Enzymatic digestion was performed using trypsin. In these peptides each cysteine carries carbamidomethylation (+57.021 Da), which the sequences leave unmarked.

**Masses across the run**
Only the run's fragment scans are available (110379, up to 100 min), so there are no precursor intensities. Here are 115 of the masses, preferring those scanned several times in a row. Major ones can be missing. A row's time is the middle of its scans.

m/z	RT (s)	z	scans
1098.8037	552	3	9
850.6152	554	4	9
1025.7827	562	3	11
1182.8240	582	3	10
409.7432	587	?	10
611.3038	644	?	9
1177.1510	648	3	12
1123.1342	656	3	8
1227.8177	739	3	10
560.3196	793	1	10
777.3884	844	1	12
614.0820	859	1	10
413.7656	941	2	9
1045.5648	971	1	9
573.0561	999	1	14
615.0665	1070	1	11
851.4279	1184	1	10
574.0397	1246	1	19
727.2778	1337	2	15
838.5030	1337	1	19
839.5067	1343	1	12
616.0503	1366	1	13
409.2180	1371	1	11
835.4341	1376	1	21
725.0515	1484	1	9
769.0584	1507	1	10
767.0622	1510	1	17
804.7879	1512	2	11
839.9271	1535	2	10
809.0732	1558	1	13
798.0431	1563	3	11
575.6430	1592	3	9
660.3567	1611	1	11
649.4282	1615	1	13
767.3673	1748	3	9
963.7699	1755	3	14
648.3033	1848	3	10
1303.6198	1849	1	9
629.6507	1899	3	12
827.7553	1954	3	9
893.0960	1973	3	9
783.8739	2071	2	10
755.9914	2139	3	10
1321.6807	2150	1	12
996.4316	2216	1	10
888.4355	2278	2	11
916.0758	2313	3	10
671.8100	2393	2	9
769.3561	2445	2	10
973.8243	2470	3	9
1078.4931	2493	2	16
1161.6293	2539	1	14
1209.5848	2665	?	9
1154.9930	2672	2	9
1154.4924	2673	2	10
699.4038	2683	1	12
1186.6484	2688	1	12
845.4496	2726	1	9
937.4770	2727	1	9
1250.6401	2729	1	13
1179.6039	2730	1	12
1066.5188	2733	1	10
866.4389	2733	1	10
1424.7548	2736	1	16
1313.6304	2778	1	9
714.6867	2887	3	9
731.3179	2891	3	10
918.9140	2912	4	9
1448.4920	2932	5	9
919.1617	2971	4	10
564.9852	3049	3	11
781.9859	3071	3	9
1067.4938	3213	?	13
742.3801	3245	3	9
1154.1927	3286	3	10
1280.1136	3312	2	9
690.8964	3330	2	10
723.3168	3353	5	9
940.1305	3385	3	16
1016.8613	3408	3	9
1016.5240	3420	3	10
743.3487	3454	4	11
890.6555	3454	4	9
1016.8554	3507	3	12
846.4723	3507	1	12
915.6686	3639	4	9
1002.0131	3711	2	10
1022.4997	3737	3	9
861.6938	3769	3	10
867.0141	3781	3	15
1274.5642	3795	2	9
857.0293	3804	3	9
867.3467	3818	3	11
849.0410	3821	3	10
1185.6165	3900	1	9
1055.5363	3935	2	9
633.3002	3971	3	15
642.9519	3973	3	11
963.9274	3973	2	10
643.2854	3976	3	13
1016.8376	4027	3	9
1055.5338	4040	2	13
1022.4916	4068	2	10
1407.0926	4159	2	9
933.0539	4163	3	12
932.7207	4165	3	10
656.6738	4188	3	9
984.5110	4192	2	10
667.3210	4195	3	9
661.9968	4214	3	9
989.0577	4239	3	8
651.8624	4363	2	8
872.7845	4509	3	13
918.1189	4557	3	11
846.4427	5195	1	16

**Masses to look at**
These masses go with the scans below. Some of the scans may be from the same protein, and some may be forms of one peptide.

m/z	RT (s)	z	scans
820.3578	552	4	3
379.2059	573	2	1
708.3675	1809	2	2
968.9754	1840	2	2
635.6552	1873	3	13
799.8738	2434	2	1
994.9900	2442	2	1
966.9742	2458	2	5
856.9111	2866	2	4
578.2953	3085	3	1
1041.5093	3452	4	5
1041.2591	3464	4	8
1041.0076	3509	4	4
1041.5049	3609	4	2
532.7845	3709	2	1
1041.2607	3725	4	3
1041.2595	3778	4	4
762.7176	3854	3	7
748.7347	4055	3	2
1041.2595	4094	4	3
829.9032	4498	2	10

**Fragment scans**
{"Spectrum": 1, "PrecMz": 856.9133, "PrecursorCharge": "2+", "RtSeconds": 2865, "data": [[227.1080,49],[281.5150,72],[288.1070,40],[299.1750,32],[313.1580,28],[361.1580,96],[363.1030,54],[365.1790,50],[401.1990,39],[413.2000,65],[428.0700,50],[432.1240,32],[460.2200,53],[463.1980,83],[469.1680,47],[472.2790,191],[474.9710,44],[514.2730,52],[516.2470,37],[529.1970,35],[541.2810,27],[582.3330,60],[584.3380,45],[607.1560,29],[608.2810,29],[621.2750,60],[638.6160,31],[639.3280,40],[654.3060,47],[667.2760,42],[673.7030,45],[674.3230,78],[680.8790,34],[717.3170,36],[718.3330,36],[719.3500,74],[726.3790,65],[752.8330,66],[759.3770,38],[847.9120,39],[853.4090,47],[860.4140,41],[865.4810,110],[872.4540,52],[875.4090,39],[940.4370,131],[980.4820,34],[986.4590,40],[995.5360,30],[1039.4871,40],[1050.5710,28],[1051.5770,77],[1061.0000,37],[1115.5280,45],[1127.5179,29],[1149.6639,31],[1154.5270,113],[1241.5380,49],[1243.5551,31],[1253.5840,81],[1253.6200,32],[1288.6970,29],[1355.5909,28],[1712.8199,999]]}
First choice: TCVVVDVSHEDPEVK, probability 99%
What each peak is: [(472.2790, "y4"), (853.4090, "y7"), (940.4370, "y8"), (1039.4871, "y9"), (1154.5270, "y10"), (1253.5840, "y11"), (726.3790, "y13++"), (361.1580, "b3"), (460.2200, "b4"), (674.3230, "b6"), (860.4140, "b8"), (1241.5380, "b11"), (621.2750, "b11++"), (541.2810, "b5-H2O"), (847.9120, "prec-H2O++"), (1712.8199, "prec"), (401.1990, "int. VDVS"), (469.1680, "int. SHED")]

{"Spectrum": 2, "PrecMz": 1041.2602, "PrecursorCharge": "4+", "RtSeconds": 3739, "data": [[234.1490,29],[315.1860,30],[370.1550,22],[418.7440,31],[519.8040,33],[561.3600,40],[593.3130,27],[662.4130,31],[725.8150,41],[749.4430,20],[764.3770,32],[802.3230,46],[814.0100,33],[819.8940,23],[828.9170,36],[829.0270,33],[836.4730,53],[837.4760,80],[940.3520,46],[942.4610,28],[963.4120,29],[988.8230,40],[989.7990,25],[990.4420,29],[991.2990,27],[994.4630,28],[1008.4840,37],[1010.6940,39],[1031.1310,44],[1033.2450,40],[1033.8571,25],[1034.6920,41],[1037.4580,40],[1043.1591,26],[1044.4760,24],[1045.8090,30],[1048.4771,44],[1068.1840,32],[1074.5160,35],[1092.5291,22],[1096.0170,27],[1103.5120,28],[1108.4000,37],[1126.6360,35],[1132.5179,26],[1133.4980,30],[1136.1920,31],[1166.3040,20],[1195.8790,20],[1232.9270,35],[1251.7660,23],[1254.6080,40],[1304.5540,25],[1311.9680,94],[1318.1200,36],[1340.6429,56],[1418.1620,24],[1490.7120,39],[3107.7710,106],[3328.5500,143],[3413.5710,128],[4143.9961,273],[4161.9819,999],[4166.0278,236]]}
First choice: VQWKVDNALQSGNSQESVTEQDSKDSTYSLSSTLTLSK isolated at M+1, probability 20%; VQWKVDN(+0.98)ALQSGNSQESVTEQDSKDSTYSLSSTLTLSK, probability 15%; VQWKVDNALQSGNSQ(+0.98)ESVTEQDSKDSTYSLSSTLTLSK, probability 5%; VQ(+0.98)WKVDNALQSGNSQESVTEQDSKDSTYSLSSTLTLSK, probability 5%
What each peak is (top candidate): [(234.1490, "y2"), (561.3600, "y5"), (662.4130, "y6"), (749.4430, "y7"), (836.4730, "y8"), (418.7440, "y8++"), (1096.0170, "y20++"), (1418.1620, "y26++"), (1311.9680, "y36+++"), (764.3770, "b14++"), (819.8940, "b15-NH3++"), (1092.5291, "b20-NH3++"), (837.4760, "y8 M+1")]

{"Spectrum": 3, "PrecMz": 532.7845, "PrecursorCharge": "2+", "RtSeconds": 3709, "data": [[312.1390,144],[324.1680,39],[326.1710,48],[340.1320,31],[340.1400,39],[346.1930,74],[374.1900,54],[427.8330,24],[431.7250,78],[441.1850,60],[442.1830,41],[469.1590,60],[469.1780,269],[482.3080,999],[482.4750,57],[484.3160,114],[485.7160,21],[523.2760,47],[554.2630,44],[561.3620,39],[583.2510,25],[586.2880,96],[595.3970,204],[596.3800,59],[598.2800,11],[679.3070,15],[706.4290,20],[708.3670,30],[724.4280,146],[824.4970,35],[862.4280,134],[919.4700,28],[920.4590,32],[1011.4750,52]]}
First choice: unidentified

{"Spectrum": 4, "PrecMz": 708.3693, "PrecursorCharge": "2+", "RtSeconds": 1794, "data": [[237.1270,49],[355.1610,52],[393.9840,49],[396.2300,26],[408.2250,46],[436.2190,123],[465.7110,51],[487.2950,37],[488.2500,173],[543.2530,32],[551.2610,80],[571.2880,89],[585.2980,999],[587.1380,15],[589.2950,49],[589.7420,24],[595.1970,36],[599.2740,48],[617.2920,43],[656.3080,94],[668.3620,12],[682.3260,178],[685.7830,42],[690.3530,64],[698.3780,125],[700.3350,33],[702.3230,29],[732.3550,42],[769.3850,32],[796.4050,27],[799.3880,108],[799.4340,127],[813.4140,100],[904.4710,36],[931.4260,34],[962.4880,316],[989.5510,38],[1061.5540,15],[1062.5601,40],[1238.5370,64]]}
First choice: EPQVYTLPPSRE, probability 99%
What each peak is: [(488.2500, "y4"), (585.2980, "y5"), (698.3780, "y6"), (799.4340, "y7"), (962.4880, "y8"), (1061.5540, "y9"), (355.1610, "b3"), (617.2920, "b5"), (436.2190, "b4-H2O"), (599.2740, "b5-H2O"), (700.3350, "b6-H2O"), (813.4140, "b7-H2O"), (589.2950, "a5")]

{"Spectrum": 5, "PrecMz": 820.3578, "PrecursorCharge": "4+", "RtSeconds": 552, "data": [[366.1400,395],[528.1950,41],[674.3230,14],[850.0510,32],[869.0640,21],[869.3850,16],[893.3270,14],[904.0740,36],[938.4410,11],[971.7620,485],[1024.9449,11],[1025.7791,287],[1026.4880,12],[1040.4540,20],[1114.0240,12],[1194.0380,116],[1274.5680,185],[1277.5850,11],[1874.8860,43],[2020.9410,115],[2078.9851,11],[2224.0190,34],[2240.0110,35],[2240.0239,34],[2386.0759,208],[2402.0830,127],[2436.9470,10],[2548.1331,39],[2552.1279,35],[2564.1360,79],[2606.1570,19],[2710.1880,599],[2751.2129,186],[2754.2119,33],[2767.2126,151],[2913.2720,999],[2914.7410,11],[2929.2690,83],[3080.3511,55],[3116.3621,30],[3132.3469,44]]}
First choice: unassigned

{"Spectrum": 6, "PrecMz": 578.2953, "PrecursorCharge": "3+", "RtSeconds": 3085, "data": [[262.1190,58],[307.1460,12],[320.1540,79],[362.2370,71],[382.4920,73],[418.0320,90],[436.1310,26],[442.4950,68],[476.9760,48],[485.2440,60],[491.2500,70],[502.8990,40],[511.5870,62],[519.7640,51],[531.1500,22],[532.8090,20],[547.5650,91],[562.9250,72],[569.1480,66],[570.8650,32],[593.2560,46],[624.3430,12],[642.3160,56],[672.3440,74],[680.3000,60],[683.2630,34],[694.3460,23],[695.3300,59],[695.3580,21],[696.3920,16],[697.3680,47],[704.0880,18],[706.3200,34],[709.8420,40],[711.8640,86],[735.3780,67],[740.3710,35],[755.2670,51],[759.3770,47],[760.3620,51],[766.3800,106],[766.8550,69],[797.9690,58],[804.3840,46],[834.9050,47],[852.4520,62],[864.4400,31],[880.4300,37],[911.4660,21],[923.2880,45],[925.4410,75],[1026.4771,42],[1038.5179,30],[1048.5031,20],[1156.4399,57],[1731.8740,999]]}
First choice: TNQGIPELNASSVGM(+15.99)AK, probability 90%
What each peak is: [(695.3300, "y7"), (766.3800, "y8"), (880.4300, "y9"), (695.3580, "y14++"), (759.3770, "y15++"), (740.3710, "b7"), (1038.5179, "b10")]

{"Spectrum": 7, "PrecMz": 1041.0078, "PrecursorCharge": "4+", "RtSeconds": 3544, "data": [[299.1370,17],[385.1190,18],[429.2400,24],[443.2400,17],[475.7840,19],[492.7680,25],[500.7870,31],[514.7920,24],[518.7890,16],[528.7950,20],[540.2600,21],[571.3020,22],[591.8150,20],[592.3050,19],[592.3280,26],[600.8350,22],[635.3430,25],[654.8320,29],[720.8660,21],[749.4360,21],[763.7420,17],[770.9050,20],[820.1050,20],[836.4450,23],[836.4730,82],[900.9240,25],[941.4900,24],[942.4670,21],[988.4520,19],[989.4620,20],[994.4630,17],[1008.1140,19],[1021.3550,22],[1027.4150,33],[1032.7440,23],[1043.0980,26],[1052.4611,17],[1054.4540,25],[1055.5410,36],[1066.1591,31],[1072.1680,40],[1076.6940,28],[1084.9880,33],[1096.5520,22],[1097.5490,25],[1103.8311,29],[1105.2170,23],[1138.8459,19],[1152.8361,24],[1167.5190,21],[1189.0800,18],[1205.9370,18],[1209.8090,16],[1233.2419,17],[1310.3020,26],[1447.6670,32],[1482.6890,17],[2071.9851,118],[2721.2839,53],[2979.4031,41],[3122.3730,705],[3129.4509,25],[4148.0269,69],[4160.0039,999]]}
First choice: VQWKVDNALQSGNSQESVTEQDSKDSTYSLSSTLTLSK, probability 60%
What each peak is: [(749.4360, "y7"), (836.4730, "y8"), (518.7890, "y10++"), (1189.0800, "y22++"), (2721.2839, "y25"), (2979.4031, "y28"), (941.4900, "b8"), (591.8150, "b10++"), (635.3430, "b11++"), (720.8660, "b13++"), (2071.9851, "b19"), (654.8320, "b12-H2O++")]

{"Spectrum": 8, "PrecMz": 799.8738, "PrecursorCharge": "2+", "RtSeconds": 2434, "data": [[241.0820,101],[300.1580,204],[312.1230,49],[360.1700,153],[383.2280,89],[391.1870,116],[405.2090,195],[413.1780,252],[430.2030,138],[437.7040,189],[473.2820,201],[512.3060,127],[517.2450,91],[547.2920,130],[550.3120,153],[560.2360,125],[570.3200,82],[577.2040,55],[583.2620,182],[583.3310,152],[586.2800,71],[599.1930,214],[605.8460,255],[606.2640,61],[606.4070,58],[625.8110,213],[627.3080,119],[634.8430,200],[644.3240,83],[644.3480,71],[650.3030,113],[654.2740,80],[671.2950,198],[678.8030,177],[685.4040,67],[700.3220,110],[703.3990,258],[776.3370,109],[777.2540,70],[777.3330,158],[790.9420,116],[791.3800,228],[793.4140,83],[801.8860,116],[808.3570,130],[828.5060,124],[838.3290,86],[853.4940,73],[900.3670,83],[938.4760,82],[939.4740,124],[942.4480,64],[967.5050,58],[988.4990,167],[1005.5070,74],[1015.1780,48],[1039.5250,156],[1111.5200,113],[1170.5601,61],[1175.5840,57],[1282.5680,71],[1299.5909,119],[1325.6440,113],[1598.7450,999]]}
First choice: VAEEMTFFPRDEK, probability 90%
What each peak is: [(391.1870, "y3"), (547.2920, "y4"), (644.3480, "y5"), (938.4760, "y7"), (1039.5250, "y8"), (1170.5601, "y9"), (1299.5909, "y10"), (650.3030, "y10++"), (300.1580, "b3"), (560.2360, "b5"), (808.3570, "b7"), (627.3080, "y5-NH3"), (1282.5680, "y10-NH3"), (791.3800, "prec-NH3++")]

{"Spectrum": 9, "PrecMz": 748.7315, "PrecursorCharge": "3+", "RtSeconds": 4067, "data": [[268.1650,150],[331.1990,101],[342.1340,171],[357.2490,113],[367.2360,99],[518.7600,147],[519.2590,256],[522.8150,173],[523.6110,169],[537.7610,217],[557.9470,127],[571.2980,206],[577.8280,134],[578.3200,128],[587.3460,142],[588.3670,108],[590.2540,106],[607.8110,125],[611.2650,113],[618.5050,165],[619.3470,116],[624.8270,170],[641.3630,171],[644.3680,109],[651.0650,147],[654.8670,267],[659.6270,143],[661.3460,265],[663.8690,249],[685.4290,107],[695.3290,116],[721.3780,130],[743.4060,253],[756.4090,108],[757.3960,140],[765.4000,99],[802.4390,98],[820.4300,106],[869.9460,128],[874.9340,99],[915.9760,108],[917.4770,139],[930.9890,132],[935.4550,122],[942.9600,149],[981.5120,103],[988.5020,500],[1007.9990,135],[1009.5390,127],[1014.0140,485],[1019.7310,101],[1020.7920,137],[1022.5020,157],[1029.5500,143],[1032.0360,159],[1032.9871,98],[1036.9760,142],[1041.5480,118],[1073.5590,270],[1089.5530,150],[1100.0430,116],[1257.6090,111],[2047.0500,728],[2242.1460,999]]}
First choice: VSLERLDLDLTADSQPPVFK isolated at M+1, probability 40%
What each peak is: [(587.3460, "y5"), (802.4390, "y7"), (917.4770, "y8"), (988.5020, "y9"), (1089.5530, "y10"), (1041.5480, "b9"), (577.8280, "b10++"), (663.8690, "b12++"), (721.3780, "b13++"), (619.3470, "b11-H2O++"), (654.8670, "b12-H2O++")]

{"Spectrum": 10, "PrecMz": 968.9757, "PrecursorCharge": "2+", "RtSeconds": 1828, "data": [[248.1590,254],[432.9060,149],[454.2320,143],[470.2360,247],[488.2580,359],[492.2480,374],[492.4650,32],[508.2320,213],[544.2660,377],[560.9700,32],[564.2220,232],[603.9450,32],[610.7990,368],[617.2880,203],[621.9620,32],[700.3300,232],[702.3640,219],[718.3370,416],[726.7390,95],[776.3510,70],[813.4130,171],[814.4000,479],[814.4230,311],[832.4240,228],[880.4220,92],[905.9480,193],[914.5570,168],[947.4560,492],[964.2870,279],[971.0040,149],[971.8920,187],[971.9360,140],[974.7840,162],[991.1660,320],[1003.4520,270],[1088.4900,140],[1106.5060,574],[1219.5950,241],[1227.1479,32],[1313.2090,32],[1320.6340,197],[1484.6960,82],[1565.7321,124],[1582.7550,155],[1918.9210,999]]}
First choice: EPQVYTLP(+15.99)P(+15.99)SREEMTK, probability 15%; EPQVYTLP(+15.99)PSREEM(+15.99)TK, probability 10%; EPQVYTLPP(+15.99)SREEM(+15.99)TK, probability 10%
What each peak is (top candidate): [(248.1590, "y2"), (508.2320, "y4"), (880.4220, "y7"), (1106.5060, "y9"), (1219.5950, "y10"), (1320.6340, "y11"), (1582.7550, "y13"), (454.2320, "b4"), (617.2880, "b5"), (718.3370, "b6"), (776.3510, "y6-NH3"), (1088.4900, "y9-H2O"), (1565.7321, "y13-NH3"), (700.3300, "b6-H2O"), (813.4130, "b7-H2O"), (814.4000, "b7-NH3"), (470.2360, "int. P(+15.99)P(+15.99)SR")]

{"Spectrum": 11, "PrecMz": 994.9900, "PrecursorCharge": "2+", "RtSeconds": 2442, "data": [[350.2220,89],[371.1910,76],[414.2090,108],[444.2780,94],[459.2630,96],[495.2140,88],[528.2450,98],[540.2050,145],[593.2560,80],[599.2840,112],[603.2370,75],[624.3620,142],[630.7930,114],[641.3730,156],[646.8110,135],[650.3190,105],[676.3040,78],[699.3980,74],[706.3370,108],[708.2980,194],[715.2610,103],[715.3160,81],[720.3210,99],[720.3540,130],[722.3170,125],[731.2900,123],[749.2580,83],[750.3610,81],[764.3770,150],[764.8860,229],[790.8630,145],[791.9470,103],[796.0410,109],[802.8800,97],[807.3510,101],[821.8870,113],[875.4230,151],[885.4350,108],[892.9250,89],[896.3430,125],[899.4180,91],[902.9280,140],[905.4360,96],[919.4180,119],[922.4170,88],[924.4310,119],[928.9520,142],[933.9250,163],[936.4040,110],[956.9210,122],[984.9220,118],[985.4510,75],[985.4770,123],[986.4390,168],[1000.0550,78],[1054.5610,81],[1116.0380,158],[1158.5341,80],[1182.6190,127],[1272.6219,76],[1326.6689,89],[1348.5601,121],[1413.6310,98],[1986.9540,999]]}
First choice: VQWKVDNALQSGNSQESV, probability 90%
What each peak is: [(414.2090, "b3"), (641.3730, "b5"), (1054.5610, "b9"), (1182.6190, "b10"), (1326.6689, "b12"), (764.3770, "b14++"), (892.9250, "b16++")]

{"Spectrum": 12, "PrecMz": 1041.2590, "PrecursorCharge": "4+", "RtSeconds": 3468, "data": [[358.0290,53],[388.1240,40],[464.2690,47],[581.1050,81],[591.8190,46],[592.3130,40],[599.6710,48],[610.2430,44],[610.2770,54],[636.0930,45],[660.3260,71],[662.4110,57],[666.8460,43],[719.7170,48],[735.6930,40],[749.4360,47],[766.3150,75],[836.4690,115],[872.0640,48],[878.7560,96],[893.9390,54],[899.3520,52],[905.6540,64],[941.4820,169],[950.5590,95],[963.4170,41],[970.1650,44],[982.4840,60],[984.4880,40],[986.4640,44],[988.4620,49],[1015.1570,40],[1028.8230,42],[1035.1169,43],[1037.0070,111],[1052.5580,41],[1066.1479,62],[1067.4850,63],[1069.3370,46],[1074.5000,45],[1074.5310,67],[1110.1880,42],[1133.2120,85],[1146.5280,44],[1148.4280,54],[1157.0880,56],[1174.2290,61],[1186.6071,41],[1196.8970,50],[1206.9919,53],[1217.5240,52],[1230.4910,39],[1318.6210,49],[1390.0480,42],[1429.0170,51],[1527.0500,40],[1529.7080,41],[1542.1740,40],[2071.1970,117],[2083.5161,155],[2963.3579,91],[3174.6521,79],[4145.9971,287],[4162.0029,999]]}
First choice: VQWKVDNALQSGN(+0.98)SQESVTEQDSKDSTYSLSSTLTLSK, probability 20%; VQWKVDNALQSGNSQESVTEQDSKDSTYSLSSTLTLSK isolated at M+1, probability 15%; VQWKVDNALQSGNSQ(+0.98)ESVTEQDSKDSTYSLSSTLTLSK, probability 10%; VQWKVDNALQ(+0.98)SGNSQESVTEQDSKDSTYSLSSTLTLSK, probability 10%
What each peak is (top candidate): [(662.4110, "y6"), (749.4360, "y7"), (836.4690, "y8"), (878.7560, "y24+++"), (1074.5000, "y30+++"), (941.4820, "b8"), (591.8190, "b10++"), (986.4640, "b18++"), (1037.0070, "b19++"), (2963.3579, "b27"), (988.4620, "b27+++"), (4162.0029, "prec")]

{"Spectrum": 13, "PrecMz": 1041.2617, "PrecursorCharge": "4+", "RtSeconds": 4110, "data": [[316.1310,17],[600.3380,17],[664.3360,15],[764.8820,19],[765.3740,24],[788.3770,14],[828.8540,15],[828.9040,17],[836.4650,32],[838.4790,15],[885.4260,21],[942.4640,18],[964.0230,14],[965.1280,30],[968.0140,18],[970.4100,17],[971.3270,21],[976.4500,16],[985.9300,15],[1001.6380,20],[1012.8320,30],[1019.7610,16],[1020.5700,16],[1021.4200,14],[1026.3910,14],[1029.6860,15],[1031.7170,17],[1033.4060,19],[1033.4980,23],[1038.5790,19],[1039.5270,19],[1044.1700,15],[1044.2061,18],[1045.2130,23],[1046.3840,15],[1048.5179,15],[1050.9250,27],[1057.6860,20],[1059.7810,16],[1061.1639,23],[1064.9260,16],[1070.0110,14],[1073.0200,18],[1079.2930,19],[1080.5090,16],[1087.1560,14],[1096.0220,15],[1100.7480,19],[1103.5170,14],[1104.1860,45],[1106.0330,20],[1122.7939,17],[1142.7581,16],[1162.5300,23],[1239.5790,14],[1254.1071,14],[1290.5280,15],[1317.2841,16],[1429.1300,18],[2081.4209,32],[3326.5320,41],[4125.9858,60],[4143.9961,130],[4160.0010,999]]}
First choice: VQWKVDN(+0.98)ALQSGNSQESVTEQDSKDSTYSLSSTLTLSK, probability 40%; VQ(+0.98)WKVDNALQSGNSQESVTEQDSKDSTYSLSSTLTLSK, probability 15%
What each peak is (top candidate): [(836.4650, "y8"), (600.3380, "y11++"), (1096.0220, "y20++"), (942.4640, "b8"), (664.3360, "b12++"), (764.8820, "b14++"), (828.9040, "b15++"), (3326.5320, "b30")]

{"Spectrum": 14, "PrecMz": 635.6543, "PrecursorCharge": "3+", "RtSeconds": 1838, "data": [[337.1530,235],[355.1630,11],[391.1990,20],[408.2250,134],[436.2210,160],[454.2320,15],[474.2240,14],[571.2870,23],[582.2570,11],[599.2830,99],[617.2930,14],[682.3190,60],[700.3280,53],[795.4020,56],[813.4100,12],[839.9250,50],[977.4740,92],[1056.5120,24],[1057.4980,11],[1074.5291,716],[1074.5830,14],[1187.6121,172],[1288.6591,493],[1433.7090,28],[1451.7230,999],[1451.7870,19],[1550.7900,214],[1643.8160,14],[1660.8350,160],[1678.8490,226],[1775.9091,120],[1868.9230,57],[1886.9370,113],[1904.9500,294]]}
Relative to scan 4, the neutral mass is about 489.22 Da heavier. Recurring here: that scan's b3 and b5. Shifted by that mass: that scan's y4 to 977.4740 (y8 here), y5 to 1074.5291 (y9 here), y6 to 1187.6121 (y10 here), y7 to 1288.6591 (y11 here), y8 to 1451.7230 (y12 here).
First choice: EPQVYTLPPSREEMTK, probability 99%
What each peak is: [(977.4740, "y8"), (1074.5291, "y9"), (1187.6121, "y10"), (1288.6591, "y11"), (1451.7230, "y12"), (1550.7900, "y13"), (1678.8490, "y14"), (839.9250, "y14++"), (1775.9091, "y15"), (355.1630, "b3"), (454.2320, "b4"), (617.2930, "b5"), (1056.5120, "y9-H2O"), (1057.4980, "y9-NH3"), (1433.7090, "y12-H2O"), (1660.8350, "y14-H2O"), (337.1530, "b3-H2O"), (436.2210, "b4-H2O"), (599.2830, "b5-H2O"), (700.3280, "b6-H2O"), (813.4100, "b7-H2O"), (1904.9500, "prec"), (391.1990, "int. QVY")]

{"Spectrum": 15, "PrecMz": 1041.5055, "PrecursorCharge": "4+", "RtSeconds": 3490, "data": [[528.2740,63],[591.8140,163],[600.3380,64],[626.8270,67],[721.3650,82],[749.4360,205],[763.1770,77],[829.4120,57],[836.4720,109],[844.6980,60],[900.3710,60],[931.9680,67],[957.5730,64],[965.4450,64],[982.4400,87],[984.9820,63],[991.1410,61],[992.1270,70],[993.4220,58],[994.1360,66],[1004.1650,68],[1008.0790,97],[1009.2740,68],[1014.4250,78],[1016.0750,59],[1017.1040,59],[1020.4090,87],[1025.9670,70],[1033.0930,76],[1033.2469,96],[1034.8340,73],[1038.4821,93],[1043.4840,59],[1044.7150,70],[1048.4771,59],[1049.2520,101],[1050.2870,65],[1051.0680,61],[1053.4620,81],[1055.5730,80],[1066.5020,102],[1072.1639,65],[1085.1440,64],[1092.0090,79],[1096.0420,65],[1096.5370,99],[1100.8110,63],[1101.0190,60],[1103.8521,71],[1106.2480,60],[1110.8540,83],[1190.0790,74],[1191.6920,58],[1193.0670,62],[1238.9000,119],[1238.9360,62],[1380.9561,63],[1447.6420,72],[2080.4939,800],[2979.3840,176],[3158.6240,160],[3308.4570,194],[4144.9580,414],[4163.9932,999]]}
First choice: VQ(+0.98)WKVDNALQSGNSQESVTEQDSKDSTYSLSSTLTLSK isolated at M+1, probability 25%; VQWKVDN(+0.98)ALQSGNSQ(+0.98)ESVTEQDSKDSTYSLSSTLTLSK, probability 10%; VQWKVDN(+0.98)ALQSGNSQESVTEQ(+0.98)DSKDSTYSLSSTLTLSK, probability 5%
What each peak is (top candidate): [(749.4360, "y7"), (836.4720, "y8"), (600.3380, "y11++"), (1096.0420, "y20++"), (2979.3840, "y28"), (1055.5730, "b9"), (528.2740, "b9++"), (721.3650, "b13++"), (1238.9000, "b34+++"), (591.8140, "y11-NH3++"), (626.8270, "b11-H2O++"), (3308.4570, "b30-H2O"), (1096.5370, "y20++ M+1")]

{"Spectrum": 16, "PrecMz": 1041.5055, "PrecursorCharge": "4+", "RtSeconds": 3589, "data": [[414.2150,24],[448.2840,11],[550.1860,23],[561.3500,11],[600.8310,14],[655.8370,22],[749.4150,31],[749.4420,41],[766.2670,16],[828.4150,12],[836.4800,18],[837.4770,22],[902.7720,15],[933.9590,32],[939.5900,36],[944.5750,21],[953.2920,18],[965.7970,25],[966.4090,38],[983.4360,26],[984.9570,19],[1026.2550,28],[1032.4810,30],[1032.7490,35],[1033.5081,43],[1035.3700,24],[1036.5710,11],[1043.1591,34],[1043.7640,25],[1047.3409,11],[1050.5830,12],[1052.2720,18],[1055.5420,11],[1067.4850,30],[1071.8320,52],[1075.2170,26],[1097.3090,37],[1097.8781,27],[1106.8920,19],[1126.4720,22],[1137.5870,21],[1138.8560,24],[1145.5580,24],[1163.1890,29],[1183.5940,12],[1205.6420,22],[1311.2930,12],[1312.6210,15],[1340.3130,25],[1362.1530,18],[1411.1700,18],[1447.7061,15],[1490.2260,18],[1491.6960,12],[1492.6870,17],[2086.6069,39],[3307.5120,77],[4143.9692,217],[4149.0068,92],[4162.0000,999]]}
First choice: VQWKVDN(+0.98)ALQSGNSQESVTEQDSKDSTYSLSSTLTLSK isolated at M+1, probability 70%; VQWKVDN(+0.98)ALQSGN(+0.98)SQESVTEQDSKDSTYSLSSTLTLSK, probability 5%; VQWKVDNALQ(+0.98)SGNSQESVTEQDSKDSTYSLSSTLTLSK isolated at M+1, probability 5%
What each peak is (top candidate): [(448.2840, "y4"), (561.3500, "y5"), (749.4420, "y7"), (836.4800, "y8"), (1036.5710, "y10"), (1145.5580, "y21++"), (1490.2260, "y28++"), (1097.8781, "y31+++"), (414.2150, "b3"), (1055.5420, "b9"), (1183.5940, "b10"), (1071.8320, "b29+++"), (4162.0000, "prec"), (837.4770, "y8 M+1")]

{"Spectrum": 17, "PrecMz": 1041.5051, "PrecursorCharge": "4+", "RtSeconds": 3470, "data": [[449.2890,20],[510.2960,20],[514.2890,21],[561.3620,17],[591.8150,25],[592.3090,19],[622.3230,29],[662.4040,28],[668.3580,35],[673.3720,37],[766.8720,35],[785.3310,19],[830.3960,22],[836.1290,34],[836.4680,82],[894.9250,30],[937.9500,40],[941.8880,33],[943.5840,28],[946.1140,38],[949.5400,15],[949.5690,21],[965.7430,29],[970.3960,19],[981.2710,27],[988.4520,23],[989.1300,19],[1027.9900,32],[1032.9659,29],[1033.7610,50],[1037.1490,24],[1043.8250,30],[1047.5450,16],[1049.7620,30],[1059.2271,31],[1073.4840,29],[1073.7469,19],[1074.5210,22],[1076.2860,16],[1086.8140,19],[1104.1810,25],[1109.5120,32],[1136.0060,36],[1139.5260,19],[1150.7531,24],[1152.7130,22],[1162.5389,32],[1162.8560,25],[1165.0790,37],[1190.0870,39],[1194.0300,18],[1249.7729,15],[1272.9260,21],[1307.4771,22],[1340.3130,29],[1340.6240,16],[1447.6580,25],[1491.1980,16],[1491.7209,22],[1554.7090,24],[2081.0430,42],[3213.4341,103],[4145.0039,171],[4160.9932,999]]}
First choice: VQWKVDNALQSGN(+0.98)SQESVTEQDSKDSTYSLSSTLTLSK isolated at M+1, probability 20%; VQWKVDN(+0.98)ALQSGN(+0.98)SQESVTEQDSKDSTYSLSSTLTLSK, probability 5%; VQWKVDNALQSGNSQ(+0.98)ESVTEQDSKDSTYSLSSTLTLSK isolated at M+1, probability 5%; VQWKVDNALQSGN(+0.98)SQ(+0.98)ESVTEQDSKDSTYSLSSTLTLSK, probability 5%
What each peak is (top candidate): [(561.3620, "y5"), (662.4040, "y6"), (836.4680, "y8"), (949.5690, "y9"), (946.1140, "y26+++"), (1554.7090, "y29++"), (1074.5210, "y30+++"), (937.9500, "y35++++"), (591.8150, "b10++"), (988.4520, "b27+++"), (3213.4341, "b29"), (1109.5120, "b30+++"), (1027.9900, "b19-H2O++")]

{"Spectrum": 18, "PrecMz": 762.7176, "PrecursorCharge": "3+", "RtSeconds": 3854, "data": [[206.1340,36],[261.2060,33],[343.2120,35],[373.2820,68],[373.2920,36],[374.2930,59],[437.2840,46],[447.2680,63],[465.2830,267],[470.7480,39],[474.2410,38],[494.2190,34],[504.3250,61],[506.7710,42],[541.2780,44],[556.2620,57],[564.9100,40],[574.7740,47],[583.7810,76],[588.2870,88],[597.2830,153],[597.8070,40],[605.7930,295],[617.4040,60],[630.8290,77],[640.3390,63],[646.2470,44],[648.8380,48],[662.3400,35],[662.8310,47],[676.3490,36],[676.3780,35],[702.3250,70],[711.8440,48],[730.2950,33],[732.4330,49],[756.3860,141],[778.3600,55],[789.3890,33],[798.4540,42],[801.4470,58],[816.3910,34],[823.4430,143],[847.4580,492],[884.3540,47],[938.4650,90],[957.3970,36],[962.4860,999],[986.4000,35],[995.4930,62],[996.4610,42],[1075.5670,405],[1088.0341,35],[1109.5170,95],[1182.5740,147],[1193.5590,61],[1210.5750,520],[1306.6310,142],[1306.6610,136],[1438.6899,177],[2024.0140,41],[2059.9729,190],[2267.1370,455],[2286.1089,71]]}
First choice: none found

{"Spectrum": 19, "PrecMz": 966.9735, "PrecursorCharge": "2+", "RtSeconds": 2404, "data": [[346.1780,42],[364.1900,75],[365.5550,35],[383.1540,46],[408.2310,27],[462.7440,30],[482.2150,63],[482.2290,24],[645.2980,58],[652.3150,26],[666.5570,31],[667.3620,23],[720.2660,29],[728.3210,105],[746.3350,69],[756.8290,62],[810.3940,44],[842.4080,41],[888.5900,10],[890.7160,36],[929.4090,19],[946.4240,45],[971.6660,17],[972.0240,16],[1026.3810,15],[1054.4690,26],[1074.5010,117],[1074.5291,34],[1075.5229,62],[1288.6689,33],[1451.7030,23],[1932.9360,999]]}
First choice: (+27.99)-EPQVYTLPPSREEMTK, probability 40%
What each peak is: [(1074.5291, "y9"), (1288.6689, "y11"), (1451.7030, "y12"), (383.1540, "b3"), (482.2290, "b4"), (645.2980, "b5"), (746.3350, "b6"), (728.3210, "b6-H2O"), (842.4080, "b7-NH3"), (1932.9360, "prec")]

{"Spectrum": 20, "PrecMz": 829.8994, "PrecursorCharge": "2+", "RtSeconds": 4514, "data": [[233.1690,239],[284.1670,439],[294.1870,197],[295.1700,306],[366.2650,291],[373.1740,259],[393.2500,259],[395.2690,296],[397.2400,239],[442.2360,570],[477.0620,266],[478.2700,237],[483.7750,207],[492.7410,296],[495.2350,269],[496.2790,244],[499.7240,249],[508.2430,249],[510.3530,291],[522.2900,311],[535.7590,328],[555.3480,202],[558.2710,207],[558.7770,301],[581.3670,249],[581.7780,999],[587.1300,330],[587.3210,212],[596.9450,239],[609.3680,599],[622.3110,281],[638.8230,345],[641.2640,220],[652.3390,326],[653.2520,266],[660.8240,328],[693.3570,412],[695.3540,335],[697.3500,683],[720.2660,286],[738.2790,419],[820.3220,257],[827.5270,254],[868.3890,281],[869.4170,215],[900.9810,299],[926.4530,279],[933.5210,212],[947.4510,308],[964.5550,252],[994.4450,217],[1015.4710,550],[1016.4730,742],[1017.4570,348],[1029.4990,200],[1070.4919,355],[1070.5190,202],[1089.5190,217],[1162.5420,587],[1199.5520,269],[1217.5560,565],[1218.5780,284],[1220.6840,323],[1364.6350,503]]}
First choice: TTPPVLDSDGSFFLY, probability 80%
What each peak is: [(295.1700, "y2"), (442.2360, "y3"), (496.2790, "b5"), (609.3680, "b6"), (926.4530, "b9"), (1070.4919, "b11"), (1217.5560, "b12"), (1364.6350, "b13"), (478.2700, "b5-H2O"), (1199.5520, "b12-H2O"), (581.3670, "a6")]

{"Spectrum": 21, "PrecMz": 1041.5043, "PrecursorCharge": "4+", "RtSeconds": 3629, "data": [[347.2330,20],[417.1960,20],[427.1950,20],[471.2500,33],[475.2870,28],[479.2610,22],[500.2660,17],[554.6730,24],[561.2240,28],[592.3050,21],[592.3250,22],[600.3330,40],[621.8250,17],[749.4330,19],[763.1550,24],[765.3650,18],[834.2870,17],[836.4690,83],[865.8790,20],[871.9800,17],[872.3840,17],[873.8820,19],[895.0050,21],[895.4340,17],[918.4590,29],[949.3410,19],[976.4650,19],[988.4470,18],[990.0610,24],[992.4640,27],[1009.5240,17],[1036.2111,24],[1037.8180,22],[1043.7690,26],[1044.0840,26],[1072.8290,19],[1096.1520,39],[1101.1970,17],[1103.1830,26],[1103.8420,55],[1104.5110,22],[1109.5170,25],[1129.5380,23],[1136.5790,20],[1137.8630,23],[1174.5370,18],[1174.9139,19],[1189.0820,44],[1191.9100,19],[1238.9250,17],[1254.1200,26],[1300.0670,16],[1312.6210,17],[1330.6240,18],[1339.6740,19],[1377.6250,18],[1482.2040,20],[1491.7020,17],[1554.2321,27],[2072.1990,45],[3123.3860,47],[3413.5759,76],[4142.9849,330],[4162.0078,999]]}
First choice: VQWKVDNALQ(+0.98)SGNSQESVTEQDSKDSTYSLSSTLTLSK isolated at M+1, probability 45%; VQWKVDNALQ(+0.98)SGN(+0.98)SQESVTEQDSKDSTYSLSSTLTLSK, probability 15%; VQWKVDNALQSGNSQESVTEQ(+0.98)DSKDSTYSLSSTLTLSK isolated at M+1, probability 5%; VQWKVDN(+0.98)ALQSGN(+0.98)SQESVTEQDSKDSTYSLSSTLTLSK, probability 5%
What each peak is (top candidate): [(347.2330, "y3"), (749.4330, "y7"), (836.4690, "y8"), (475.2870, "y9++"), (600.3330, "y11++"), (1189.0820, "y22++"), (1174.5370, "y33+++"), (471.2500, "b8++"), (592.3050, "b10++"), (1330.6240, "b24++"), (1482.2040, "b27++"), (988.4470, "b27+++"), (1109.5170, "b30+++"), (3413.5759, "b31"), (1238.9250, "b34+++"), (1136.5790, "y21-H2O++"), (4162.0078, "prec")]

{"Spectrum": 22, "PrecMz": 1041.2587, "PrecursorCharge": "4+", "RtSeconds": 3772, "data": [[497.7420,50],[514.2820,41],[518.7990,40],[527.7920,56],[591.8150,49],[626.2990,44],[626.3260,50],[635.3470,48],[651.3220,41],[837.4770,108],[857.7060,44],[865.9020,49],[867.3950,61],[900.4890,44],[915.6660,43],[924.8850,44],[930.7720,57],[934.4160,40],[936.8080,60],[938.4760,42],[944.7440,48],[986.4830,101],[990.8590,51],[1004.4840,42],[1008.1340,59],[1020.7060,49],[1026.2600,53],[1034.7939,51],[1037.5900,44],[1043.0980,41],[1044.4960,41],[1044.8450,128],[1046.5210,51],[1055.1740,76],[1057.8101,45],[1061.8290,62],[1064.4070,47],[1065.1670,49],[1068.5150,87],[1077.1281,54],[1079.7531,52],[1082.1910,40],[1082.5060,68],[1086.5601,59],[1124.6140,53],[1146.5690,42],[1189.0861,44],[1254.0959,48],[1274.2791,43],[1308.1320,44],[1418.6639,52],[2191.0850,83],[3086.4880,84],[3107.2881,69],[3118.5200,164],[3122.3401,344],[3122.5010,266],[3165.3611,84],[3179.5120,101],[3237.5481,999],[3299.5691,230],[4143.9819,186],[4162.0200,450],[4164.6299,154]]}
First choice: unassigned

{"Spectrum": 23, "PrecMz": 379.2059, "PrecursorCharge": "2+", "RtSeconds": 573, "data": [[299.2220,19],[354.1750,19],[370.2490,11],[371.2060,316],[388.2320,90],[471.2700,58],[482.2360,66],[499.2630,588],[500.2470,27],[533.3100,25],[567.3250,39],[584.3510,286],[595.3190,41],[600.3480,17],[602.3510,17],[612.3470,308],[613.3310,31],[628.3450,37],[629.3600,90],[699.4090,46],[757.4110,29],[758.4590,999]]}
First choice: SHIMAAK, probability 40%
What each peak is: [(533.3100, "y5")]

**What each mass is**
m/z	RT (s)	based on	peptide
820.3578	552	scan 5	unlabelled
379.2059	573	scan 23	SHIMAAK (only a guess)
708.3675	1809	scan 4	EPQVYTLPPSRE
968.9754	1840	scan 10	EPQVYTLP(+15.99)P(+15.99)SREEMTK (only a guess)
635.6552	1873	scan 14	EPQVYTLPPSREEMTK
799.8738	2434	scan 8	VAEEMTFFPRDEK
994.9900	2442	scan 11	VQWKVDNALQSGNSQESV
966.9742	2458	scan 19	(+27.99)-EPQVYTLPPSREEMTK (only a guess)
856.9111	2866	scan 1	TCVVVDVSHEDPEVK
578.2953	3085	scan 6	TNQGIPELNASSVGM(+15.99)AK
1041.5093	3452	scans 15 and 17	VQ(+0.98)WKVDNALQSGNSQESVTEQDSKDSTYSLSSTLTLSK isolated at M+1 (only a guess)
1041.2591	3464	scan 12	VQWKVDNALQSGN(+0.98)SQESVTEQDSKDSTYSLSSTLTLSK (only a guess)
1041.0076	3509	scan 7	VQWKVDNALQSGNSQESVTEQDSKDSTYSLSSTLTLSK (uncertain)
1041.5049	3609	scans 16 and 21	VQWKVDN(+0.98)ALQSGNSQESVTEQDSKDSTYSLSSTLTLSK isolated at M+1 (uncertain)
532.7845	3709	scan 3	unlabelled
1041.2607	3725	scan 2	VQWKVDNALQSGNSQESVTEQDSKDSTYSLSSTLTLSK isolated at M+1 (only a guess)
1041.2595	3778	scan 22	unlabelled
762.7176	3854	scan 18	unlabelled
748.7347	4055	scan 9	VSLERLDLDLTADSQPPVFK isolated at M+1 (only a guess)
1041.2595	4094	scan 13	VQWKVDN(+0.98)ALQSGNSQESVTEQDSKDSTYSLSSTLTLSK (only a guess)
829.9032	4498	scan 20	TTPPVLDSDGSFFLY (uncertain)